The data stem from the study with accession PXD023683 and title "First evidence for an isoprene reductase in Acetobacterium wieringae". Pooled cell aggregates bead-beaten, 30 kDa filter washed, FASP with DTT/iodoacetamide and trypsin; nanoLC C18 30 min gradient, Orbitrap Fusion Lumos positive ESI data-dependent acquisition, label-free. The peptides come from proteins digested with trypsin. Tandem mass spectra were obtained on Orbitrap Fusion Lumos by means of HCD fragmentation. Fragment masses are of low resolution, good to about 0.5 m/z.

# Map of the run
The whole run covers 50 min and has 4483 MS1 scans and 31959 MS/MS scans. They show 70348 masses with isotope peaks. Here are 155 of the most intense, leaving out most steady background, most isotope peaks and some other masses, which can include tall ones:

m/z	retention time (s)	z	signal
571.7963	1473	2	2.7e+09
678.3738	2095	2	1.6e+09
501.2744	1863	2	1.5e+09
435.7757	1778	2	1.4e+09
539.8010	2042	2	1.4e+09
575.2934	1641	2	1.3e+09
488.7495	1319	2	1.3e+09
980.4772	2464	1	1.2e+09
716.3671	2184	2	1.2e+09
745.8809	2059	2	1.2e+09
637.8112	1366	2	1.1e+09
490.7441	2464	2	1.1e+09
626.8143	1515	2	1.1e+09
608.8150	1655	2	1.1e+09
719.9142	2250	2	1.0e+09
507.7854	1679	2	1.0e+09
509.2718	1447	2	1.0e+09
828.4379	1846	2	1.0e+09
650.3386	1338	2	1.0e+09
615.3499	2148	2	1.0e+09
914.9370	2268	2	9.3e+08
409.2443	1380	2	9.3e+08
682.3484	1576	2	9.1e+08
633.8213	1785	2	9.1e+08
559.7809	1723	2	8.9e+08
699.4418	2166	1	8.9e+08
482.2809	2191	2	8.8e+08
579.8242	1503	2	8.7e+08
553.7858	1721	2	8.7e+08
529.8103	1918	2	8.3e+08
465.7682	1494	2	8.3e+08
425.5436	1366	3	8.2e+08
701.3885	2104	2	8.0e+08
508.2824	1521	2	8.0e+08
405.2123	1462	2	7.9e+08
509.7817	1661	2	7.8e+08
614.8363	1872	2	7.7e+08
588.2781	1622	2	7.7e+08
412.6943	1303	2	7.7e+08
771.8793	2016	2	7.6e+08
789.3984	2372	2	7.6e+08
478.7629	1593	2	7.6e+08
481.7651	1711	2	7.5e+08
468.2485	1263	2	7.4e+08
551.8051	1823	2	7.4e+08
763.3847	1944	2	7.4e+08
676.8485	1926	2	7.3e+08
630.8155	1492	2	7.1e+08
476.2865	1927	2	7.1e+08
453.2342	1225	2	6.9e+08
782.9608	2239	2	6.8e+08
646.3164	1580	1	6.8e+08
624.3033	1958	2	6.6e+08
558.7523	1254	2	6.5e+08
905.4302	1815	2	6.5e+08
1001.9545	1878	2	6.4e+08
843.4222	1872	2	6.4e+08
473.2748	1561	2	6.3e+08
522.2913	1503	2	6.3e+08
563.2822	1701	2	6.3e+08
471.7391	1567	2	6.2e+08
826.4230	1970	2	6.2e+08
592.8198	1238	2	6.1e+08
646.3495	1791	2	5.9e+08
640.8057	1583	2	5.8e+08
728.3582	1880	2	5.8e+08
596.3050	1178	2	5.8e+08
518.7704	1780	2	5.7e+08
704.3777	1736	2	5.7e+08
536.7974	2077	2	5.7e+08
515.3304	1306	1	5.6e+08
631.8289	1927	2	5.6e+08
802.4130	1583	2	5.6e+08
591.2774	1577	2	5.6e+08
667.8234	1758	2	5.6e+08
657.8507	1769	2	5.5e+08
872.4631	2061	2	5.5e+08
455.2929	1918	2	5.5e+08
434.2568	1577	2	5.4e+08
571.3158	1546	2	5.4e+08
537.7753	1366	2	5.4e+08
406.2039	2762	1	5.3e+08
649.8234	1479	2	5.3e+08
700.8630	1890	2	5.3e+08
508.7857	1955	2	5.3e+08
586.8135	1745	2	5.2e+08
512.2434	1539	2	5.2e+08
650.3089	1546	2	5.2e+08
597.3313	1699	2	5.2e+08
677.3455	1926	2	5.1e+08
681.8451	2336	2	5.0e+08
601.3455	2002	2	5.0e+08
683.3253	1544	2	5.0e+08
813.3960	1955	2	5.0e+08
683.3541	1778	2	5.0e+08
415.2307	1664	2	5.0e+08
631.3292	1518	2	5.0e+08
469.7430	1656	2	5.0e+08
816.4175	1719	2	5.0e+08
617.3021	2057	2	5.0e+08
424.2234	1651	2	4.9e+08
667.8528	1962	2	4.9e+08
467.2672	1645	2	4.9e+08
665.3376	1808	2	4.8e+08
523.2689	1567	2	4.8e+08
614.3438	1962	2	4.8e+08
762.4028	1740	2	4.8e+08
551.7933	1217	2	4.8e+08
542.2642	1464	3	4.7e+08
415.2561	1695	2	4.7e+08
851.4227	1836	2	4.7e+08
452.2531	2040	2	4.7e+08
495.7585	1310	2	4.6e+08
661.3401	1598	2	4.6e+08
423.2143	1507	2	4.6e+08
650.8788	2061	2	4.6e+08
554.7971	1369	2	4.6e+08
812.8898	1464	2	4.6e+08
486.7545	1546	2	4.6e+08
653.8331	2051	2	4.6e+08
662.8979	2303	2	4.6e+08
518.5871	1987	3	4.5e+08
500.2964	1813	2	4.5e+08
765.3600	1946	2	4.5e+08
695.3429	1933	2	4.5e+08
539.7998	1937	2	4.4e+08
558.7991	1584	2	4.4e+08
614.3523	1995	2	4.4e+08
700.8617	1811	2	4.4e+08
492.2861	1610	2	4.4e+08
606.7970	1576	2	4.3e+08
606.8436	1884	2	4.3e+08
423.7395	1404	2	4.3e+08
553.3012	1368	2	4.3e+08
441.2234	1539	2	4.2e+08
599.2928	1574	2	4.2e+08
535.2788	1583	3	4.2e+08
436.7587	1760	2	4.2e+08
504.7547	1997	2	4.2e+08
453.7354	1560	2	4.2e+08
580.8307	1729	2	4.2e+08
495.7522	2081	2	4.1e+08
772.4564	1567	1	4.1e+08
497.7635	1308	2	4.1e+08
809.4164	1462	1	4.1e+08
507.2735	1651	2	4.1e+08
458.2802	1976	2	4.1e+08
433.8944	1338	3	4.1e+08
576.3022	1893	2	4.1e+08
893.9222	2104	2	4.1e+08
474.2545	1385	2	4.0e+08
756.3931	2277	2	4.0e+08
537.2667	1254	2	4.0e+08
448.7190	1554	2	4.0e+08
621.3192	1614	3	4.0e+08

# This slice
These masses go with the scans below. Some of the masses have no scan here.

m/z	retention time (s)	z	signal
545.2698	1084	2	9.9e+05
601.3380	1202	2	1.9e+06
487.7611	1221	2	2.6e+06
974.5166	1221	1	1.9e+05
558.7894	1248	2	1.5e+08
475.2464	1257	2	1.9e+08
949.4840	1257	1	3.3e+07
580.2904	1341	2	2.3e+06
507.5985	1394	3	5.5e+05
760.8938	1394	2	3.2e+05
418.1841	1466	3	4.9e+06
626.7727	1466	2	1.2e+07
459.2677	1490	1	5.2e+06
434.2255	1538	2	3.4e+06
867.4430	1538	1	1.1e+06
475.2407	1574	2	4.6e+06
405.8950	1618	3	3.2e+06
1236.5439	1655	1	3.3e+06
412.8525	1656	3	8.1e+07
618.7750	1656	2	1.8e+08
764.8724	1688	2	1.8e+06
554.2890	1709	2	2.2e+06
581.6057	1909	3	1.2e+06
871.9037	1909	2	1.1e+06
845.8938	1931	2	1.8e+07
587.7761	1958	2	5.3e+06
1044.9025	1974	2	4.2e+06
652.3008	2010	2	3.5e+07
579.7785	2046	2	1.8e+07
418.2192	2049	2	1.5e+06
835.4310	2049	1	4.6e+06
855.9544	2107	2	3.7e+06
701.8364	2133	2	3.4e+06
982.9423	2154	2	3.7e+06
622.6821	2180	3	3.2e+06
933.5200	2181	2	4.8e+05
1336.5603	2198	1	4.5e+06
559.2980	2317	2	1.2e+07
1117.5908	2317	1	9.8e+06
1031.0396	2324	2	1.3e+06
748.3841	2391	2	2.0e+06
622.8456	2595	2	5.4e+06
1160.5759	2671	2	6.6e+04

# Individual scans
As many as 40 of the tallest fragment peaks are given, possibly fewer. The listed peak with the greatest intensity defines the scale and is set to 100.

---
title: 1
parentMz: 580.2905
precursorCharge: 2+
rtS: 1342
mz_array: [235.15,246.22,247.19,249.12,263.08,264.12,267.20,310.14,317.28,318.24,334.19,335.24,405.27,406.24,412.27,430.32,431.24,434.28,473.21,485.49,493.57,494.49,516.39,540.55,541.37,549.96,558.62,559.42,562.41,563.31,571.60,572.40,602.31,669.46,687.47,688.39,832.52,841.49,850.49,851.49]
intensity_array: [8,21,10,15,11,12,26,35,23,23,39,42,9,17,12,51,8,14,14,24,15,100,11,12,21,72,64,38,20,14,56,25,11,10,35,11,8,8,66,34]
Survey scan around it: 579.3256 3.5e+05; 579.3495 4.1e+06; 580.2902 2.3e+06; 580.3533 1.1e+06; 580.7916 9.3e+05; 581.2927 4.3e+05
Best hit: [Carbamyl]-EHYEKPSVK [0.85]
Peak identities:
246.22 → y2
430.32 → y4
687.47 → y6
850.49 → y7
494.49 → y8 2+
310.14 → b2
473.21 → b3
602.31 → b4
412.27 → y4-H2O
541.37 → y5-NH3
669.46 → y6-H2O
832.52 → y7-H2O
571.60 → parent-H2O 2+
431.24 → y4 isotope
688.39 → y6 isotope
851.49 → y7 isotope

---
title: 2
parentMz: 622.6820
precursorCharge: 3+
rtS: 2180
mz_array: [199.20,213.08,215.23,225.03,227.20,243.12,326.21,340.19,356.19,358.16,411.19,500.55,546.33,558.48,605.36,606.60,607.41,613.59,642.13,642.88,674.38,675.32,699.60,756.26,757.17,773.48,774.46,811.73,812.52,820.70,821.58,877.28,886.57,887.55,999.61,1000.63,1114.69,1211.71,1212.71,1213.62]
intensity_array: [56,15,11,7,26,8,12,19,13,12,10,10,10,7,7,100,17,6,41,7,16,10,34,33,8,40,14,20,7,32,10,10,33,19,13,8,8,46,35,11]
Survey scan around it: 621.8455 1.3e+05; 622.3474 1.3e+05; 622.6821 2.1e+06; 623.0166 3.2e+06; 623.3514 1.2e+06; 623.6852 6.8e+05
Best hit: LLELDAPDIIVQNEKR [0.99]
Peak identities:
546.33 → y4
674.38 → y5
773.48 → y6
886.57 → y7
999.61 → y8
500.55 → y8 2+
1114.69 → y9
1211.71 → y10
606.60 → y10 2+
642.13 → y11 2+
699.60 → y12 2+
756.26 → y13 2+
820.70 → y14 2+
877.28 → y15 2+
227.20 → b2
356.19 → b3
199.20 → a2
774.46 → y6 isotope
887.55 → y7 isotope
1000.63 → y8 isotope
1212.71 → y10 isotope

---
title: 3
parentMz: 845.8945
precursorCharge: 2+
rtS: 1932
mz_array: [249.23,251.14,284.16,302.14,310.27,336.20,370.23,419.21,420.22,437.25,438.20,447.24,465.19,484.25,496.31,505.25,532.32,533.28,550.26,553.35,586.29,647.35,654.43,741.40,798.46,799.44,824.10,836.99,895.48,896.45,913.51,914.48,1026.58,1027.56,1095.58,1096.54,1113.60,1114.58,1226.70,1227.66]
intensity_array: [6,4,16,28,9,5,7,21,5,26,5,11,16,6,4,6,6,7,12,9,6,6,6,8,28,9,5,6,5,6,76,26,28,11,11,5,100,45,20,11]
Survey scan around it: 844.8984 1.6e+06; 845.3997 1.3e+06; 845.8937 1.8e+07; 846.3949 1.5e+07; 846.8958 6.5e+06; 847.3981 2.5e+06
Best hit: EGDYISLN[Deamidated]GSTGSVYK [0.95]
Peak identities:
310.27 → y2
496.31 → y4
553.35 → y5
654.43 → y6
741.40 → y7
798.46 → y8
913.51 → y9
1026.58 → y10
1113.60 → y11
1226.70 → y12
302.14 → b3
465.19 → b4
895.48 → y9-H2O
896.45 → y9-NH3
1095.58 → y11-H2O
284.16 → b3-H2O
447.24 → b4-H2O
647.35 → b6-H2O
437.25 → a4
550.26 → a5
836.99 → parent-H2O 2+
799.44 → y8 isotope
914.48 → y9 isotope
1027.56 → y10 isotope
1114.58 → y11 isotope
1227.66 → y12 isotope

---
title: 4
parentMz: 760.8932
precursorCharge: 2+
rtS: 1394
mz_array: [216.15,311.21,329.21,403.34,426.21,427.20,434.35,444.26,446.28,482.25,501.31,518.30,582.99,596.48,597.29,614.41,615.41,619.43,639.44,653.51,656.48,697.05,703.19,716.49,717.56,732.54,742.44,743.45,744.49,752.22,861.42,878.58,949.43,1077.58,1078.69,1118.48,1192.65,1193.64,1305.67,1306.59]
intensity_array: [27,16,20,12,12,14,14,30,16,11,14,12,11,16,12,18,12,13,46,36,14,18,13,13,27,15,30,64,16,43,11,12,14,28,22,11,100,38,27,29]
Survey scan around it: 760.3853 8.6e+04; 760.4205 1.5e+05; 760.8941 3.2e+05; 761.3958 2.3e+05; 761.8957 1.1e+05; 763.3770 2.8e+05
Best hit: SKIN[Deamidated]SEELTDKQK [0.99]
Peak identities:
403.34 → y3
518.30 → y4
619.43 → y5
732.54 → y6
861.42 → y7
1077.58 → y9
1192.65 → y10
1305.67 → y11
653.51 → y11 2+
717.56 → y12 2+
216.15 → b2
329.21 → b3
444.26 → b4
1118.48 → b10
501.31 → y4-NH3
311.21 → b3-H2O
426.21 → b4-H2O
427.20 → b4-NH3
752.22 → parent-H2O 2+
1078.69 → y9 isotope
1193.64 → y10 isotope

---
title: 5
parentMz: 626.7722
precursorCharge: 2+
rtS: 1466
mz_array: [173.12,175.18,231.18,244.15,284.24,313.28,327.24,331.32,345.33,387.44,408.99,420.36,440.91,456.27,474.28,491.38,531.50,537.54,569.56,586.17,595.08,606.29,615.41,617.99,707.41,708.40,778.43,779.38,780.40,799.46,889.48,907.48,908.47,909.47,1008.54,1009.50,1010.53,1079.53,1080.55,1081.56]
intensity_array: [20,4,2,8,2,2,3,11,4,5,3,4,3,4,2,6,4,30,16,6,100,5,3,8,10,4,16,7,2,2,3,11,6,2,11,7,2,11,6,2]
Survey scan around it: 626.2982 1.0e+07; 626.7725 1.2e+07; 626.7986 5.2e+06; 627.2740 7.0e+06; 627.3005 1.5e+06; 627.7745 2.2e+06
Best hit: DGAETM[Oxidation]WDRR [0.98]
Peak identities:
175.18 → y1
331.32 → y2
440.91 → y6 2+
569.56 → y9 2+
173.12 → b2
244.15 → b3
474.28 → b5
313.28 → y2-H2O
615.41 → y4-NH3
456.27 → b5-H2O
345.33 → a4
617.99 → parent-H2O 2+

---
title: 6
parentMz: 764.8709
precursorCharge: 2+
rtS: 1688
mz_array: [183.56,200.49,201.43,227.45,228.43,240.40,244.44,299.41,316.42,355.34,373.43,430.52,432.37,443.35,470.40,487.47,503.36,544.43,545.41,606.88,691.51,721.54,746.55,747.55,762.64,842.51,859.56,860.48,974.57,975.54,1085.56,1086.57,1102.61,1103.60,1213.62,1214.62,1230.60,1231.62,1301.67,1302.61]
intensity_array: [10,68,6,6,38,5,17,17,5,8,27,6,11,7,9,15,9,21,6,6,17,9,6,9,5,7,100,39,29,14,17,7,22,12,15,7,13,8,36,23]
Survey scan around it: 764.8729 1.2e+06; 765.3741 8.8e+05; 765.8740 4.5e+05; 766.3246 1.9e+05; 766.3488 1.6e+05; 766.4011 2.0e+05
Best hit: NIAQQDPAFGNPEK [0.99]
Peak identities:
373.43 → y3
487.47 → y4
544.43 → y5
691.51 → y6
762.64 → y7
859.56 → y8
430.52 → y8 2+
974.57 → y9
1102.61 → y10
1230.60 → y11
1301.67 → y12
228.43 → b2
299.41 → b3
355.34 → y3-H2O
470.40 → y4-NH3
842.51 → y8-NH3
1085.56 → y10-NH3
1213.62 → y11-NH3
606.88 → y11-H2O 2+
200.49 → a2
545.41 → y5 isotope
860.48 → y8 isotope
975.54 → y9 isotope
1086.57 → y10-NH3 isotope
1103.60 → y10 isotope
1214.62 → y11-NH3 isotope
1231.62 → y11 isotope
1302.61 → y12 isotope

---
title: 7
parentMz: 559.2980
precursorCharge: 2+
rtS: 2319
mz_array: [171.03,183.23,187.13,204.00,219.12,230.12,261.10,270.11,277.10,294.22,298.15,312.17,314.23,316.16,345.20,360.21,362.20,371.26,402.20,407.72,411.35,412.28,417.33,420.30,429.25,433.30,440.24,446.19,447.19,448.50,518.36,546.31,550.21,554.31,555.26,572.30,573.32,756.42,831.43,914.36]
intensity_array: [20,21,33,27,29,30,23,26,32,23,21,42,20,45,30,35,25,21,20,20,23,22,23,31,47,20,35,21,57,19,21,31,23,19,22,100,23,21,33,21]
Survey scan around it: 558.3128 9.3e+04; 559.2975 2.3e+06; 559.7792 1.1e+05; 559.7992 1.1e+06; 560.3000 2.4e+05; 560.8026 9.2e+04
Best hit: IGVFEPLTGAN [0.99]
Peak identities:
204.00 → y2
261.10 → y3
362.20 → y4
572.30 → y6
171.03 → b2
270.11 → b3
417.33 → b4
546.31 → b5
756.42 → b7
914.36 → b9
345.20 → y4-NH3
554.31 → y6-H2O
555.26 → y6-NH3
831.43 → y8-NH3
550.21 → parent-H2O 2+
573.32 → y6 isotope

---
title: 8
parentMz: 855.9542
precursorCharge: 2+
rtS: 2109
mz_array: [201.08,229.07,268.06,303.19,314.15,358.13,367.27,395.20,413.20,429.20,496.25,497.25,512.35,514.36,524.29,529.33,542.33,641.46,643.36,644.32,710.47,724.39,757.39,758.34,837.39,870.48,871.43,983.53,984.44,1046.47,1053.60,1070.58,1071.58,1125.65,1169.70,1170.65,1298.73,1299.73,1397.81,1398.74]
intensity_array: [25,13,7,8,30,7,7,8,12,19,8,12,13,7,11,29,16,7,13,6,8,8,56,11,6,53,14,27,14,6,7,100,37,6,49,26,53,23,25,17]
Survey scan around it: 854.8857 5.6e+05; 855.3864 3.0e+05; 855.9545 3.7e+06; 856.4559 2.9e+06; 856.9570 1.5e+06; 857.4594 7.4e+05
Best hit: EAIVEVSLINNPEQR [0.99]
Peak identities:
303.19 → y2
529.33 → y4
643.36 → y5
757.39 → y6
870.48 → y7
983.53 → y8
1070.58 → y9
1169.70 → y10
1298.73 → y11
1397.81 → y12
201.08 → b2
314.15 → b3
413.20 → b4
542.33 → b5
641.46 → b6
512.35 → y4-NH3
1053.60 → y9-NH3
395.20 → b4-H2O
524.29 → b5-H2O
710.47 → b7-H2O
514.36 → a5
644.32 → y5 isotope
758.34 → y6 isotope
871.43 → y7 isotope
984.44 → y8 isotope
1071.58 → y9 isotope
1170.65 → y10 isotope
1299.73 → y11 isotope
1398.74 → y12 isotope

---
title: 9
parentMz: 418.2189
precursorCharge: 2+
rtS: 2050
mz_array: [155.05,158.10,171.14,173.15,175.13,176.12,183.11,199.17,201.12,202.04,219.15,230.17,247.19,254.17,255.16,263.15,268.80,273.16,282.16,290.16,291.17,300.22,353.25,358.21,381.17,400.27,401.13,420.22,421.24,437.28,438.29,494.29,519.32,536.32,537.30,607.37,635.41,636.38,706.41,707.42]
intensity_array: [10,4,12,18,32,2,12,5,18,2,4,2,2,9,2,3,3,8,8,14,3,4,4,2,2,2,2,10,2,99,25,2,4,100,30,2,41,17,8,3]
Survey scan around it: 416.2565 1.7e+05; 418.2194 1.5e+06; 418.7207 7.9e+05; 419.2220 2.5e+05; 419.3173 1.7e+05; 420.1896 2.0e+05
Best hit: EAVVFDR [0.99]
Peak identities:
175.13 → y1
290.16 → y2
437.28 → y3
536.32 → y4
268.80 → y4 2+
635.41 → y5
706.41 → y6
201.12 → b2
300.22 → b3
158.10 → y1-NH3
273.16 → y2-NH3
420.22 → y3-NH3
519.32 → y4-NH3
183.11 → b2-H2O
282.16 → b3-H2O
381.17 → b4-H2O
173.15 → a2
421.24 → y3-NH3 isotope
438.29 → y3 isotope
537.30 → y4 isotope
636.38 → y5 isotope
707.42 → y6 isotope

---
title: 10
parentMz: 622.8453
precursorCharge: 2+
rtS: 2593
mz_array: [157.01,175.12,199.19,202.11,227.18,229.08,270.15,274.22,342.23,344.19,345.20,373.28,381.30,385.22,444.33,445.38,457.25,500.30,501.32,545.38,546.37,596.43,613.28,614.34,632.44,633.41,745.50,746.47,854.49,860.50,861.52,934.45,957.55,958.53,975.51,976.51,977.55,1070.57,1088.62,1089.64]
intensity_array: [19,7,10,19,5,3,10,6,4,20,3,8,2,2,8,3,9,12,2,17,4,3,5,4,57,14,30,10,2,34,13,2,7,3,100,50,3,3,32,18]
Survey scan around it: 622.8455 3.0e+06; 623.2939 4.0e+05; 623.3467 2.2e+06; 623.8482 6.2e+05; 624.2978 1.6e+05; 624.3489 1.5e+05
Best hit: [Carbamyl]-LIDDLSTAVVR [0.80]
Peak identities:
175.12 → y1
274.22 → y2
373.28 → y3
444.33 → y4
545.38 → y5
632.44 → y6
745.50 → y7
860.50 → y8
975.51 → y9
1088.62 → y10
157.01 → b1
270.15 → b2
385.22 → b3
500.30 → b4
613.28 → b5
957.55 → y9-H2O
854.49 → b8-H2O
445.38 → y4 isotope
501.32 → b4 isotope
546.37 → y5 isotope
633.41 → y6 isotope
746.47 → y7 isotope
861.52 → y8 isotope
976.51 → y9 isotope
1089.64 → y10 isotope

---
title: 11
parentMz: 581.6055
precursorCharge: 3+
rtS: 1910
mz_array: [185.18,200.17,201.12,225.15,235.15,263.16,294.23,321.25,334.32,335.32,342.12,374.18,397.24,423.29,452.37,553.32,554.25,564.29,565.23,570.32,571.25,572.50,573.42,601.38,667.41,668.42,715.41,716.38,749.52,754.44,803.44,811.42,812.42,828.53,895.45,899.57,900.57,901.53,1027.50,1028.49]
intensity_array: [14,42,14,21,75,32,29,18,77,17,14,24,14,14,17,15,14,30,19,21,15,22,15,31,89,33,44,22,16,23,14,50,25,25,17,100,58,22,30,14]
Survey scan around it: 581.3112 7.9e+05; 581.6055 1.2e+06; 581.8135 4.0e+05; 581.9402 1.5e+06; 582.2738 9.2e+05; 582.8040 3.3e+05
Best hit: NLSHTYSEGSPFEFK [0.99]
Peak identities:
294.23 → y2
423.29 → y3
570.32 → y4
667.41 → y5
334.32 → y5 2+
754.44 → y6
811.42 → y7
1027.50 → y9
452.37 → b4
553.32 → b5
803.44 → b7
397.24 → y7-H2O 2+
749.52 → y13-H2O 2+
200.17 → a2
668.42 → y5 isotope
812.42 → y7 isotope
1028.49 → y9 isotope

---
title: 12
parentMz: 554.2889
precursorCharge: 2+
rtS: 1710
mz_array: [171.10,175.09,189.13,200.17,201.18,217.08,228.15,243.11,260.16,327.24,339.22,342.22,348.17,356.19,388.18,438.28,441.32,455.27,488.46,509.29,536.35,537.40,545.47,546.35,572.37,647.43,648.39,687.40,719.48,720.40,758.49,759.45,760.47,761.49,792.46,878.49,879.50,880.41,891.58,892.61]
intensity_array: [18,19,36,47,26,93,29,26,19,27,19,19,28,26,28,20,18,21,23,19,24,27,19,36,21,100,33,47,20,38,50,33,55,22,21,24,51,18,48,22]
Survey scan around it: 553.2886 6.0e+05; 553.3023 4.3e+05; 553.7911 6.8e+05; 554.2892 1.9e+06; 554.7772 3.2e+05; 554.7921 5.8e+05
Best hit: SEMITSAQLK [0.99]
Peak identities:
260.16 → y2
388.18 → y3
546.35 → y5
647.43 → y6
760.47 → y7
891.58 → y8
217.08 → b2
348.17 → b3
720.40 → b7
243.11 → y2-NH3
441.32 → y4-H2O
189.13 → a2
545.47 → parent-H2O 2+
648.39 → y6 isotope
761.49 → y7 isotope
892.61 → y8 isotope

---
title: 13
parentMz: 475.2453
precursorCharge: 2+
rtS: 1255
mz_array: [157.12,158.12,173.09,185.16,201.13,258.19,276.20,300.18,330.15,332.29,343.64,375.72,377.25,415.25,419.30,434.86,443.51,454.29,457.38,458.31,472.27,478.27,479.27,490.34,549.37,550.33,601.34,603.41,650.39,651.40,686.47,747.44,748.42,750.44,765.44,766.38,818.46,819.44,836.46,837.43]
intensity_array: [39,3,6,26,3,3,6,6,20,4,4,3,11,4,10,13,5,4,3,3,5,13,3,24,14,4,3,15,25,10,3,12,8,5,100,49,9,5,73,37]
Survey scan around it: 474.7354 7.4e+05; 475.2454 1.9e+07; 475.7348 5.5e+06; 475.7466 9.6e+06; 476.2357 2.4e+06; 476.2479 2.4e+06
Best hit: LADTATTEK [0.99]
Peak identities:
276.20 → y2
377.25 → y3
478.27 → y4
549.37 → y5
650.39 → y6
765.44 → y7
836.46 → y8
185.16 → b2
300.18 → b3
472.27 → b5
258.19 → y2-H2O
747.44 → y7-H2O
818.46 → y8-H2O
454.29 → b5-H2O
157.12 → a2
479.27 → y4 isotope
550.33 → y5 isotope
651.40 → y6 isotope
766.38 → y7 isotope
837.43 → y8 isotope

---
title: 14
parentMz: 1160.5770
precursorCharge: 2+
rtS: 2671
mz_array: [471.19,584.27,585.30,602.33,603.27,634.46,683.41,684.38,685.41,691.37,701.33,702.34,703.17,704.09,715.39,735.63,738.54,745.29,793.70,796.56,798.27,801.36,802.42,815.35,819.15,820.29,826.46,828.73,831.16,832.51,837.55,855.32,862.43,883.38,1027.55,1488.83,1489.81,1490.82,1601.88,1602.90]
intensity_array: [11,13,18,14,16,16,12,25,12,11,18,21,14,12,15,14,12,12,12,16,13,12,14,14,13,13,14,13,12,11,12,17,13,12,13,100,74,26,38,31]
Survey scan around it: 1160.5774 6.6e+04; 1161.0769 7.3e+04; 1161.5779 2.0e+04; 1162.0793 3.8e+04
Best hit: SNEGTMVLPEALTDEVTAMALK [0.60]
Peak identities:
634.46 → y6
862.43 → y8
1488.83 → y14
745.29 → y14 2+
1601.88 → y15
832.51 → b8
715.39 → y7-H2O
471.19 → b5-H2O
602.33 → b6-H2O
603.27 → b6-NH3
701.33 → b7-H2O
702.34 → b7-NH3
815.35 → b8-NH3
691.37 → a7
1489.81 → y14 isotope
1602.90 → y15 isotope

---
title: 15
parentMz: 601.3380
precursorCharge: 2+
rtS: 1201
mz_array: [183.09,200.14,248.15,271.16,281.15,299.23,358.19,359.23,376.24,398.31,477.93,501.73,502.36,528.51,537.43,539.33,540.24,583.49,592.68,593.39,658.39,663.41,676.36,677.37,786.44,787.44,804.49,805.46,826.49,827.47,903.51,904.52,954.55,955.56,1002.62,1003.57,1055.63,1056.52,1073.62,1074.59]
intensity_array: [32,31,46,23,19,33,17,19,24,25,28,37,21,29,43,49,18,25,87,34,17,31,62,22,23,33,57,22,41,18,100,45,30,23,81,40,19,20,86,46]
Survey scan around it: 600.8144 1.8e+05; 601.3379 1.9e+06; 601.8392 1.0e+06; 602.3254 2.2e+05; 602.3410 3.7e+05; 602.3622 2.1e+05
Best hit: KAVVQHYQTK [0.99]
Peak identities:
248.15 → y2
376.24 → y3
539.33 → y4
676.36 → y5
804.49 → y6
903.51 → y7
1002.62 → y8
501.73 → y8 2+
1073.62 → y9
537.43 → y9 2+
200.14 → b2
299.23 → b3
398.31 → b4
663.41 → b6
826.49 → b7
954.55 → b8
477.93 → b8 2+
1055.63 → b9
358.19 → y3-H2O
359.23 → y3-NH3
658.39 → y5-H2O
786.44 → y6-H2O
1056.52 → y9-NH3
183.09 → b2-NH3
281.15 → b3-H2O
271.16 → a3
528.51 → b9 2+ or y9-H2O 2+
592.68 → parent-H2O 2+
540.24 → y4 isotope
677.37 → y5 isotope
805.46 → y6 isotope
827.47 → b7 isotope
904.52 → y7 isotope
955.56 → b8 isotope
1003.57 → y8 isotope
1074.59 → y9 isotope

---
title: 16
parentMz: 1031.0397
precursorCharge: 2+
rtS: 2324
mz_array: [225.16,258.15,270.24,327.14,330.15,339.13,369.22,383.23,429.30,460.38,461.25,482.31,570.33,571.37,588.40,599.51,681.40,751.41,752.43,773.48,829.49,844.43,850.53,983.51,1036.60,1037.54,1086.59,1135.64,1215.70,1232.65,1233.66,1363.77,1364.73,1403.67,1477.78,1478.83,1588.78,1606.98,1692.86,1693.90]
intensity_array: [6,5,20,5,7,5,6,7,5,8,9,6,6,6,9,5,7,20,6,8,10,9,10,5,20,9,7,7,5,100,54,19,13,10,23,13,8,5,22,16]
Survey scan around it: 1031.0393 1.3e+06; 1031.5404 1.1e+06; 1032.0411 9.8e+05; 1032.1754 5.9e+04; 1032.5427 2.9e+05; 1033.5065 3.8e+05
Best hit: LGVVSQNMPVGEVYQALEK [0.99]
Peak identities:
460.38 → y4
588.40 → y5
751.41 → y6
850.53 → y7
1036.60 → y9
1135.64 → y10
1232.65 → y11
1363.77 → y12
1477.78 → y13
1692.86 → y15
270.24 → b3
369.22 → b4
829.49 → b8
258.15 → y2-H2O
570.33 → y5-H2O
1215.70 → y11-NH3
1588.78 → y14-NH3
681.40 → b7-NH3
752.43 → y6 isotope
1037.54 → y9 isotope
1233.66 → y11 isotope
1364.73 → y12 isotope
1478.83 → y13 isotope
1693.90 → y15 isotope

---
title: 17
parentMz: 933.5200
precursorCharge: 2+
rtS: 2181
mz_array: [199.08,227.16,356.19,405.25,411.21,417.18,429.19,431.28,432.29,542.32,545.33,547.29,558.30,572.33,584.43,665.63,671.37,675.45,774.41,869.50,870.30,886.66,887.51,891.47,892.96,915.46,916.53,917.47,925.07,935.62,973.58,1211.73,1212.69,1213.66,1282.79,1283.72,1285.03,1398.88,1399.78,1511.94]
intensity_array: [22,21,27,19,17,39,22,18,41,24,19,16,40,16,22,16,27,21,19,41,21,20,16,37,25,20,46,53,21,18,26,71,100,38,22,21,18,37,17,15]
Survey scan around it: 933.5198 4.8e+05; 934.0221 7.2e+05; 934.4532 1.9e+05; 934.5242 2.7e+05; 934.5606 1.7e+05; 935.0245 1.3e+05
The same neutral mass as scan 2, at another charge and at about the same time. Recurring here: scan 2's b2, b3, y7 and y10.
Best hit: LLELDAPDIIVQNEKR [0.90]
Peak identities:
432.29 → y3
886.66 → y7
558.30 → y9 2+
1211.73 → y10
1282.79 → y11
227.16 → b2
356.19 → b3
584.43 → b5
869.50 → y7-NH3
199.08 → a2
870.30 → y7-NH3 isotope
1283.72 → y11 isotope

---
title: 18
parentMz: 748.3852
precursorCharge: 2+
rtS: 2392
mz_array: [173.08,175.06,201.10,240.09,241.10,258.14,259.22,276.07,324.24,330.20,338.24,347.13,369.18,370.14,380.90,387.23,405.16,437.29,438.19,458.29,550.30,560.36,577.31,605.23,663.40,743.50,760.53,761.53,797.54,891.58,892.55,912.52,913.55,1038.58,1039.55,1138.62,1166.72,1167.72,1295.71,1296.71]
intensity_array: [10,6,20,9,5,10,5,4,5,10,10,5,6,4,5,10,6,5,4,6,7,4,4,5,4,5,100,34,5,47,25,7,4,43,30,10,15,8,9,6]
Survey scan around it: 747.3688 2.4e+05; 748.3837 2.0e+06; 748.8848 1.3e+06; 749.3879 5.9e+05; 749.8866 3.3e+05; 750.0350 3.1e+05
Best hit: AEEQFMPLLVYR [0.99]
Peak identities:
175.06 → y1
338.24 → y2
437.29 → y3
550.30 → y4
663.40 → y5
760.53 → y6
380.90 → y6 2+
891.58 → y7
1038.58 → y8
1166.72 → y9
1295.71 → y10
201.10 → b2
330.20 → b3
458.29 → b4
605.23 → b5
743.50 → y6-NH3
173.08 → a2
577.31 → a5
761.53 → y6 isotope
892.55 → y7 isotope
1039.55 → y8 isotope
1167.72 → y9 isotope
1296.71 → y10 isotope

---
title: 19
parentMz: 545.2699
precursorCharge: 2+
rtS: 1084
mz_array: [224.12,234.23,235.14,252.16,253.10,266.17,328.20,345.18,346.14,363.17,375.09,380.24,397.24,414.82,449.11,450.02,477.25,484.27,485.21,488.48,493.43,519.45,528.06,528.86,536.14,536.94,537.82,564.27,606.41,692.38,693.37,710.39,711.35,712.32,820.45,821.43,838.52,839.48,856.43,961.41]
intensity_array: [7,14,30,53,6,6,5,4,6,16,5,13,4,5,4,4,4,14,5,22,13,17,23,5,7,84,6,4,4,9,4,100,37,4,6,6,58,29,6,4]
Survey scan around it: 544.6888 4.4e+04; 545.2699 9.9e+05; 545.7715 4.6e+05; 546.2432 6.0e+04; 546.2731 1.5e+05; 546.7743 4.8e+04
Best hit: NHKPESYSK [0.99]
Peak identities:
234.23 → y2
397.24 → y3
484.27 → y4
710.39 → y6
838.52 → y7
488.48 → y8 2+
252.16 → b2
380.24 → b3
477.25 → b4
606.41 → b5
856.43 → b7
692.38 → y6-H2O
820.45 → y7-H2O
821.43 → y7-NH3
235.14 → b2-NH3
363.17 → b3-NH3
224.12 → a2
485.21 → y4 isotope
711.35 → y6 isotope
839.48 → y7 isotope

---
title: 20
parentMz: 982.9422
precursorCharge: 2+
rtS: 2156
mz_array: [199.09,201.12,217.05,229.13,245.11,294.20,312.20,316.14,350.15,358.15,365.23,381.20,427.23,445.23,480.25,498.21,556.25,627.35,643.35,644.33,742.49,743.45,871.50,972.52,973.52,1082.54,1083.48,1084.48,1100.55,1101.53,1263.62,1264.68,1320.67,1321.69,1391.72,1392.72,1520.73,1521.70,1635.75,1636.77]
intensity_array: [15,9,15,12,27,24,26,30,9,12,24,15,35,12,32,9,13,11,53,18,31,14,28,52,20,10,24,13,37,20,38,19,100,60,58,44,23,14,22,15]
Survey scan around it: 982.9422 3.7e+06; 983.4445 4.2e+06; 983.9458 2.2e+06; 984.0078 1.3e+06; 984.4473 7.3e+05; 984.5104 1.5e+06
Best hit: ESLDEAGYQTEVYDAFK [0.99]
Peak identities:
294.20 → y2
365.23 → y3
480.25 → y4
643.35 → y5
742.49 → y6
871.50 → y7
972.52 → y8
1100.55 → y9
1263.62 → y10
1320.67 → y11
1391.72 → y12
1520.73 → y13
1635.75 → y14
217.05 → b2
445.23 → b4
1082.54 → y9-H2O
1083.48 → y9-NH3
199.09 → b2-H2O
312.20 → b3-H2O
427.23 → b4-H2O
556.25 → b5-H2O
627.35 → b6-H2O
644.33 → y5 isotope
743.45 → y6 isotope
973.52 → y8 isotope
1084.48 → y9-NH3 isotope
1101.53 → y9 isotope
1264.68 → y10 isotope
1321.69 → y11 isotope
1392.72 → y12 isotope
1521.70 → y13 isotope
1636.77 → y14 isotope

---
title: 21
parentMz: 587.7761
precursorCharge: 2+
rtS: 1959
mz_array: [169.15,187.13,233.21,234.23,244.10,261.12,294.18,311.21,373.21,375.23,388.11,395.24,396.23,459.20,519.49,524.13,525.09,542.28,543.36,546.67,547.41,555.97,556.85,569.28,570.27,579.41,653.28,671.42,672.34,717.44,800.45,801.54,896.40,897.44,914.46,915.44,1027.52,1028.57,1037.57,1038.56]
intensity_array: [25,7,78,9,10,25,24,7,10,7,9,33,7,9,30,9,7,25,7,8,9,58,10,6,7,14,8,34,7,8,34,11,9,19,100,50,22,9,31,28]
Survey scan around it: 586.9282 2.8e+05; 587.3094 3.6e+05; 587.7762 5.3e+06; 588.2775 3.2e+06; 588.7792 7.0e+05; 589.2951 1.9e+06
Best hit: M[Oxidation]LNEEFTFK [0.99]
Peak identities:
294.18 → y2
395.24 → y3
542.28 → y4
671.42 → y5
800.45 → y6
914.46 → y7
1027.52 → y8
261.12 → b2
375.23 → b3
653.28 → y5-H2O
896.40 → y7-H2O
897.44 → y7-NH3
244.10 → b2-NH3
233.21 → a2
396.23 → y3 isotope
543.36 → y4 isotope
672.34 → y5 isotope
801.54 → y6 isotope
915.44 → y7 isotope
1028.57 → y8 isotope

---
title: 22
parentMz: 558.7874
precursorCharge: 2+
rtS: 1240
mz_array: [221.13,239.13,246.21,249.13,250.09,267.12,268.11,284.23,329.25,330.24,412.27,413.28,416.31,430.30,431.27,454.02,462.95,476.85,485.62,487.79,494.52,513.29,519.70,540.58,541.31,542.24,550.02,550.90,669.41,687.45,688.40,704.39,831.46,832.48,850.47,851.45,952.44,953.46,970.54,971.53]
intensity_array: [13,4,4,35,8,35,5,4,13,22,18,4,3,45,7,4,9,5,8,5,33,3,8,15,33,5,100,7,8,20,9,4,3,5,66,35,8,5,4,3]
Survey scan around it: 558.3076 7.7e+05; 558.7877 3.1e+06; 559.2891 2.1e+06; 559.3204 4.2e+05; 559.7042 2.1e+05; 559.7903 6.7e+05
Against scan 1, the neutral mass is about 43.01 Da lighter. Shared peaks include that scan's y2, y4, y6, y7 and y8 2+. Moved by the same mass: scan 1's b2 to 267.12.
Best hit: EHYEKPSVK [0.99]
Peak identities:
246.21 → y2
430.30 → y4
687.45 → y6
850.47 → y7
494.52 → y8 2+
267.12 → b2
832.48 → y7-H2O
249.13 → b2-H2O
952.44 → b8-H2O
239.13 → a2
412.27 → b3-H2O or y4-H2O
541.31 → b4-H2O or y5-NH3
669.41 → y6-H2O or b5-H2O
550.02 → parent-H2O 2+
431.27 → y4 isotope
688.40 → y6 isotope
851.45 → y7 isotope

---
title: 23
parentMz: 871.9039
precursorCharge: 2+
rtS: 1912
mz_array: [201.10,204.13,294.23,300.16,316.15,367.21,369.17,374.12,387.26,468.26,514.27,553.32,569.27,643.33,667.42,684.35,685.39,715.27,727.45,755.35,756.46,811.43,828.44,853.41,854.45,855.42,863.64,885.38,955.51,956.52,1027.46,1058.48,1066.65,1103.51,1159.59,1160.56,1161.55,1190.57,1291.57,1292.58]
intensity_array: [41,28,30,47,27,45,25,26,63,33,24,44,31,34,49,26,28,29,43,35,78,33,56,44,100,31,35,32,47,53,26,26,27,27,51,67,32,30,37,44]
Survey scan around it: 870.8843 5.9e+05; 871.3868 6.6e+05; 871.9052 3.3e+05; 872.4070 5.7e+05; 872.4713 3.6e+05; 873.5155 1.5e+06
The same neutral mass as scan 11, in a different charge state and at about the same time. The peaks in common include scan 11's b5, y2, y5, y7 and y9.
Best hit: NLSHTYSEGSPFEFK [0.99]
Peak identities:
294.23 → y2
667.42 → y5
811.43 → y7
1027.46 → y9
514.27 → y9 2+
1190.57 → y10
1291.57 → y11
715.27 → y12 2+
553.32 → b5
1058.48 → b10-H2O

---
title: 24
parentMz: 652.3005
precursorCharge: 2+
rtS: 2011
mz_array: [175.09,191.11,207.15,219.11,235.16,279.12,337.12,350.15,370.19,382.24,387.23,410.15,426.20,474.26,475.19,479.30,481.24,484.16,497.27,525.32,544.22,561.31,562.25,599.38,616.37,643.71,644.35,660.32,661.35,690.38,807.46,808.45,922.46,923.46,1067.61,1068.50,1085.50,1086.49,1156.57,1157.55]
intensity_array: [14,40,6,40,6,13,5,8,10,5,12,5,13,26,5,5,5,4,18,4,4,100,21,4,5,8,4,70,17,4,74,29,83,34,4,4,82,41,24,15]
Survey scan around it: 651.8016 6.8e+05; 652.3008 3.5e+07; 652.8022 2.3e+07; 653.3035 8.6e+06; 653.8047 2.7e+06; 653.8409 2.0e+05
Best hit: FAYDFVSSPDR [0.99]
Peak identities:
175.09 → y1
387.23 → y3
474.26 → y4
561.31 → y5
660.32 → y6
807.46 → y7
922.46 → y8
1085.50 → y9
1156.57 → y10
219.11 → b2
382.24 → b3
497.27 → b4
644.35 → b5
370.19 → y3-NH3
544.22 → y5-NH3
1067.61 → y9-H2O
479.30 → b4-H2O
191.11 → a2
616.37 → a5
475.19 → y4 isotope
562.25 → y5 isotope
661.35 → y6 isotope
808.45 → y7 isotope
923.46 → y8 isotope
1086.49 → y9 isotope
1157.55 → y10 isotope

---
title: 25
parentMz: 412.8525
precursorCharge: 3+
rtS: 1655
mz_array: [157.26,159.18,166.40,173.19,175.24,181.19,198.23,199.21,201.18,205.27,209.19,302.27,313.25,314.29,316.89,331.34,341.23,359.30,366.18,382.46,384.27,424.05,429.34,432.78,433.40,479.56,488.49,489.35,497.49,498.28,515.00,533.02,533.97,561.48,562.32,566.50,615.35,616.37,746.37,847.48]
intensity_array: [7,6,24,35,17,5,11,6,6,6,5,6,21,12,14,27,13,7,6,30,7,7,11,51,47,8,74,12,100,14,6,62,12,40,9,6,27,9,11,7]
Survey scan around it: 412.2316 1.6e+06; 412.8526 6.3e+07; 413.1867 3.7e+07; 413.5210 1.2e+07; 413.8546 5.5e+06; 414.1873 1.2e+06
Relative to scan 5, the neutral mass is about 15.99 Da lighter. Shared peaks include that scan's b2, y1 and y2. Moved by the same mass, divided by the ion's charge: that scan's y6 2+ to 432.78, y9 2+ to 561.48.
Best hit: DGAETMWDRR [0.99]
Peak identities:
175.24 → y1
331.34 → y2
166.40 → y2 2+
316.89 → y4 2+
382.46 → y5 2+
432.78 → y6 2+
497.49 → y7 2+
533.02 → y8 2+
561.48 → y9 2+
173.19 → b2
313.25 → y2-H2O
429.34 → y3-NH3
615.35 → y4-NH3
746.37 → y5-NH3
847.48 → y6-NH3
488.49 → y7-H2O 2+
159.18 → W immonium
616.37 → y4-NH3 isotope

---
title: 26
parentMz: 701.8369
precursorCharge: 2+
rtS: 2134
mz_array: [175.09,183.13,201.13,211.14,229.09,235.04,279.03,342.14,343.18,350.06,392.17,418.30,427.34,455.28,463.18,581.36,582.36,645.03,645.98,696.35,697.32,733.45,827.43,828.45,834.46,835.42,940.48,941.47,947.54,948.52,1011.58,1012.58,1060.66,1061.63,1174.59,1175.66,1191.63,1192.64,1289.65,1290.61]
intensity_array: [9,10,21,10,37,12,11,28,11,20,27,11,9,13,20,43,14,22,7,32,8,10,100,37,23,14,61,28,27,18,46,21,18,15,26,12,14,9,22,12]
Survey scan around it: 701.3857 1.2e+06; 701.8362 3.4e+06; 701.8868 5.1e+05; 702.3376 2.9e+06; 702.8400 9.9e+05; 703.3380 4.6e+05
Best hit: IDYAIMDYATAR [0.99]
Peak identities:
175.09 → y1
418.30 → y4
581.36 → y5
696.35 → y6
827.43 → y7
940.48 → y8
1011.58 → y9
1174.59 → y10
1289.65 → y11
229.09 → b2
392.17 → b3
463.18 → b4
211.14 → b2-H2O
201.13 → a2
582.36 → y5 isotope
697.32 → y6 isotope
828.45 → y7 isotope
941.47 → y8 isotope
1012.58 → y9 isotope
1175.66 → y10 isotope
1290.61 → y11 isotope

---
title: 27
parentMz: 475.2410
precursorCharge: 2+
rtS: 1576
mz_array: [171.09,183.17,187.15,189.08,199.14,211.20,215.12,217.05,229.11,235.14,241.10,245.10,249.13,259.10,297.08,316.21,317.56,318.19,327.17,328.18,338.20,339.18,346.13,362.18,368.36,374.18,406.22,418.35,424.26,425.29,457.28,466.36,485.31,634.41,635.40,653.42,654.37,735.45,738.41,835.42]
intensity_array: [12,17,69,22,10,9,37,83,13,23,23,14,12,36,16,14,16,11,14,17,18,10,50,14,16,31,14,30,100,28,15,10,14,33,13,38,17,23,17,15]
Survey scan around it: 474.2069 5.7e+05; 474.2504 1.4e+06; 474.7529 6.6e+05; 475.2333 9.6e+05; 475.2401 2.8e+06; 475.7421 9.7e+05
Best hit: DVTPIPHNG [0.95]
Peak identities:
327.17 → y3
424.26 → y4
634.41 → y6
735.45 → y7
368.36 → y7 2+
215.12 → b2
316.21 → b3
187.15 → a2
466.36 → parent-H2O 2+
425.29 → y4 isotope
635.40 → y6 isotope

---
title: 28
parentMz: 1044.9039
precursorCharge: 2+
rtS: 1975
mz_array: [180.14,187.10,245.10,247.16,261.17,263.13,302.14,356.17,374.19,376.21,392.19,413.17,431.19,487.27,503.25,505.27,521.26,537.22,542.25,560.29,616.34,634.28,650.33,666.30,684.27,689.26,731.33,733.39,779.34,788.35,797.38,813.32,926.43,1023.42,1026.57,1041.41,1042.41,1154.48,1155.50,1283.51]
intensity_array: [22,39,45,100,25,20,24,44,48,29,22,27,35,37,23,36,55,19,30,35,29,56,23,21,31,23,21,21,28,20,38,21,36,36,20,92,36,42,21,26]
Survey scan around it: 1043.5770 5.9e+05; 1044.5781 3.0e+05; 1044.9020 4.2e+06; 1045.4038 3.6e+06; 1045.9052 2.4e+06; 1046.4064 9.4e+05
Best hit: IM[Oxidation]DEEYEDLEEDEGEVE [0.99]
Peak identities:
247.16 → y2
261.17 → b2
505.27 → b4
634.28 → b5
797.38 → b6
926.43 → b7
1041.41 → b8
1154.48 → b9
1283.51 → b10
788.35 → y7-H2O
487.27 → b4-H2O
616.34 → b5-H2O
779.34 → b6-H2O
1023.42 → b8-H2O
376.21 → y3 or b3
1042.41 → b8 isotope
1155.50 → b9 isotope

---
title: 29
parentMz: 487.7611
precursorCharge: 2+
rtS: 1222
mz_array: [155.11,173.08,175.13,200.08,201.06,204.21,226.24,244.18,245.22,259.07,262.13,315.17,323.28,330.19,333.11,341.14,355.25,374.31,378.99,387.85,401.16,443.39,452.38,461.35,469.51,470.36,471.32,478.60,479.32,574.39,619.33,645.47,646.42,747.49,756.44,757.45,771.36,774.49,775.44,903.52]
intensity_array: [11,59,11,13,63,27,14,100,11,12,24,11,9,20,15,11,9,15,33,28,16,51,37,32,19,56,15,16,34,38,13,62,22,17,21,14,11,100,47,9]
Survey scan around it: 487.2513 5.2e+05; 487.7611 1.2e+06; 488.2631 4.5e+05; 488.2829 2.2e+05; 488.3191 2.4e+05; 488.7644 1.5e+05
Best hit: AEEALKEGK [0.99]
Peak identities:
204.21 → y2
333.11 → y3
461.35 → y4
574.39 → y5
645.47 → y6
323.28 → y6 2+
774.49 → y7
387.85 → y7 2+
903.52 → y8
452.38 → y8 2+
201.06 → b2
330.19 → b3
401.16 → b4
771.36 → b7
315.17 → y3-H2O
756.44 → y7-H2O
173.08 → a2
646.42 → y6 isotope
775.44 → y7 isotope

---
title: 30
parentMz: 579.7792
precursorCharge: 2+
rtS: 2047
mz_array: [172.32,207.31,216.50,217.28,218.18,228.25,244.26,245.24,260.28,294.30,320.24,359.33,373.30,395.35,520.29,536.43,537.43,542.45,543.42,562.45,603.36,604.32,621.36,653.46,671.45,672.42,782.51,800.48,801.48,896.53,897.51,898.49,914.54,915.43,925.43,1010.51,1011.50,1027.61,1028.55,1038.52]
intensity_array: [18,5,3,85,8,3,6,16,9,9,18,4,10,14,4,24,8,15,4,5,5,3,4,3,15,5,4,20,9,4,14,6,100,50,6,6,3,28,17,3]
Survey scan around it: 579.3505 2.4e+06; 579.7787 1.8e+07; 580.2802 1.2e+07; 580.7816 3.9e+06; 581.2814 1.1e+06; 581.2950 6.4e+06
Relative to scan 21, the neutral mass is about 15.99 Da lighter. Recurring here: scan 21's y2, y3, y4, y5, y6, y7 and y8. Moved by the same mass: that scan's b2 to 245.24, b3 to 359.33.
Best hit: MLNEEFTFK [0.99]
Peak identities:
294.30 → y2
395.35 → y3
542.45 → y4
671.45 → y5
800.48 → y6
914.54 → y7
1027.61 → y8
245.24 → b2
359.33 → b3
653.46 → y5-H2O
782.51 → y6-H2O
896.53 → y7-H2O
897.51 → y7-NH3
1010.51 → y8-NH3
228.25 → b2-NH3
217.28 → a2
543.42 → y4 isotope
672.42 → y5 isotope
801.48 → y6 isotope
898.49 → y7-NH3 isotope
915.43 → y7 isotope
1011.50 → y8-NH3 isotope
1028.55 → y8 isotope

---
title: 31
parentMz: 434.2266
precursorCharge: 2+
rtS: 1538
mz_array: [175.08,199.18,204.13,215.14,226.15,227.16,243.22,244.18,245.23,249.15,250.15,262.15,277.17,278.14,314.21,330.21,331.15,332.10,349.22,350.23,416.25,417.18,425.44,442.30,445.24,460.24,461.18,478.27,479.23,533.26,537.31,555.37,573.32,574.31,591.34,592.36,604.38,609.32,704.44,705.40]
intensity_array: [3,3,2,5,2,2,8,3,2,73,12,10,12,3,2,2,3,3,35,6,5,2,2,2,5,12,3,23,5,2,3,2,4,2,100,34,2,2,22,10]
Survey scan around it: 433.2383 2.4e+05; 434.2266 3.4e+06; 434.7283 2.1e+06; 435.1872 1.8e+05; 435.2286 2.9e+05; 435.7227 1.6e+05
Best hit: YIIESDK [0.95]
Peak identities:
262.15 → y2
349.22 → y3
478.27 → y4
591.34 → y5
704.44 → y6
277.17 → b2
331.15 → y3-H2O
460.24 → y4-H2O
573.32 → y5-H2O
249.15 → a2
350.23 → y3 isotope
479.23 → y4 isotope
592.36 → y5 isotope
705.40 → y6 isotope

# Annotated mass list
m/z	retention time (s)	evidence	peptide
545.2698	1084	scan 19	NHKPESYSK
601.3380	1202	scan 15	KAVVQHYQTK
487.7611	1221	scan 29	AEEALKEGK
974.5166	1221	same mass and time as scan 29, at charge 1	AEEALKEGK
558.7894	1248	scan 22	EHYEKPSVK
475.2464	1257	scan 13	LADTATTEK
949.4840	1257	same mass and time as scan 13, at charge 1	LADTATTEK
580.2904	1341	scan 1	[Carbamyl]-EHYEKPSVK
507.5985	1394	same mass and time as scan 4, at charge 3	SKIN[Deamidated]SEELTDKQK
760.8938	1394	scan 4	SKIN[Deamidated]SEELTDKQK
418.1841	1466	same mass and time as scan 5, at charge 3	DGAETM[Oxidation]WDRR
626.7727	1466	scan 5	DGAETM[Oxidation]WDRR
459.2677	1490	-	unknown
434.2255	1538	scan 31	YIIESDK
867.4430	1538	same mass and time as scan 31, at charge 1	YIIESDK
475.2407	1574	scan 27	DVTPIPHNG
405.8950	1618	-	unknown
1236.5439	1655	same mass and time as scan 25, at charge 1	DGAETMWDRR
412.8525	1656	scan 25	DGAETMWDRR
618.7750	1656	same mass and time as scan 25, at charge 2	DGAETMWDRR
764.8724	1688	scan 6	NIAQQDPAFGNPEK
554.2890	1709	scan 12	SEMITSAQLK
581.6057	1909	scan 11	NLSHTYSEGSPFEFK
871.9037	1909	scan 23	NLSHTYSEGSPFEFK
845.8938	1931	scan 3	EGDYISLN[Deamidated]GSTGSVYK
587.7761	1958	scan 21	M[Oxidation]LNEEFTFK
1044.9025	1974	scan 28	IM[Oxidation]DEEYEDLEEDEGEVE
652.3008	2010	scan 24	FAYDFVSSPDR
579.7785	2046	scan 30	MLNEEFTFK
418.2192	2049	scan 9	EAVVFDR
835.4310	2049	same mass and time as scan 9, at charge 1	EAVVFDR
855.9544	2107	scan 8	EAIVEVSLINNPEQR
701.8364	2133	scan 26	IDYAIMDYATAR
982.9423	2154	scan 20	ESLDEAGYQTEVYDAFK
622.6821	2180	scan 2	LLELDAPDIIVQNEKR
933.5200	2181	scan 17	LLELDAPDIIVQNEKR
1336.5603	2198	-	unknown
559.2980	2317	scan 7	IGVFEPLTGAN
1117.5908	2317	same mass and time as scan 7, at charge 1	IGVFEPLTGAN
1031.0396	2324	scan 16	LGVVSQNMPVGEVYQALEK
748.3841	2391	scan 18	AEEQFMPLLVYR
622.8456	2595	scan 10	[Carbamyl]-LIDDLSTAVVR (uncertain)
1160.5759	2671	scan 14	SNEGTMVLPEALTDEVTAMALK (uncertain)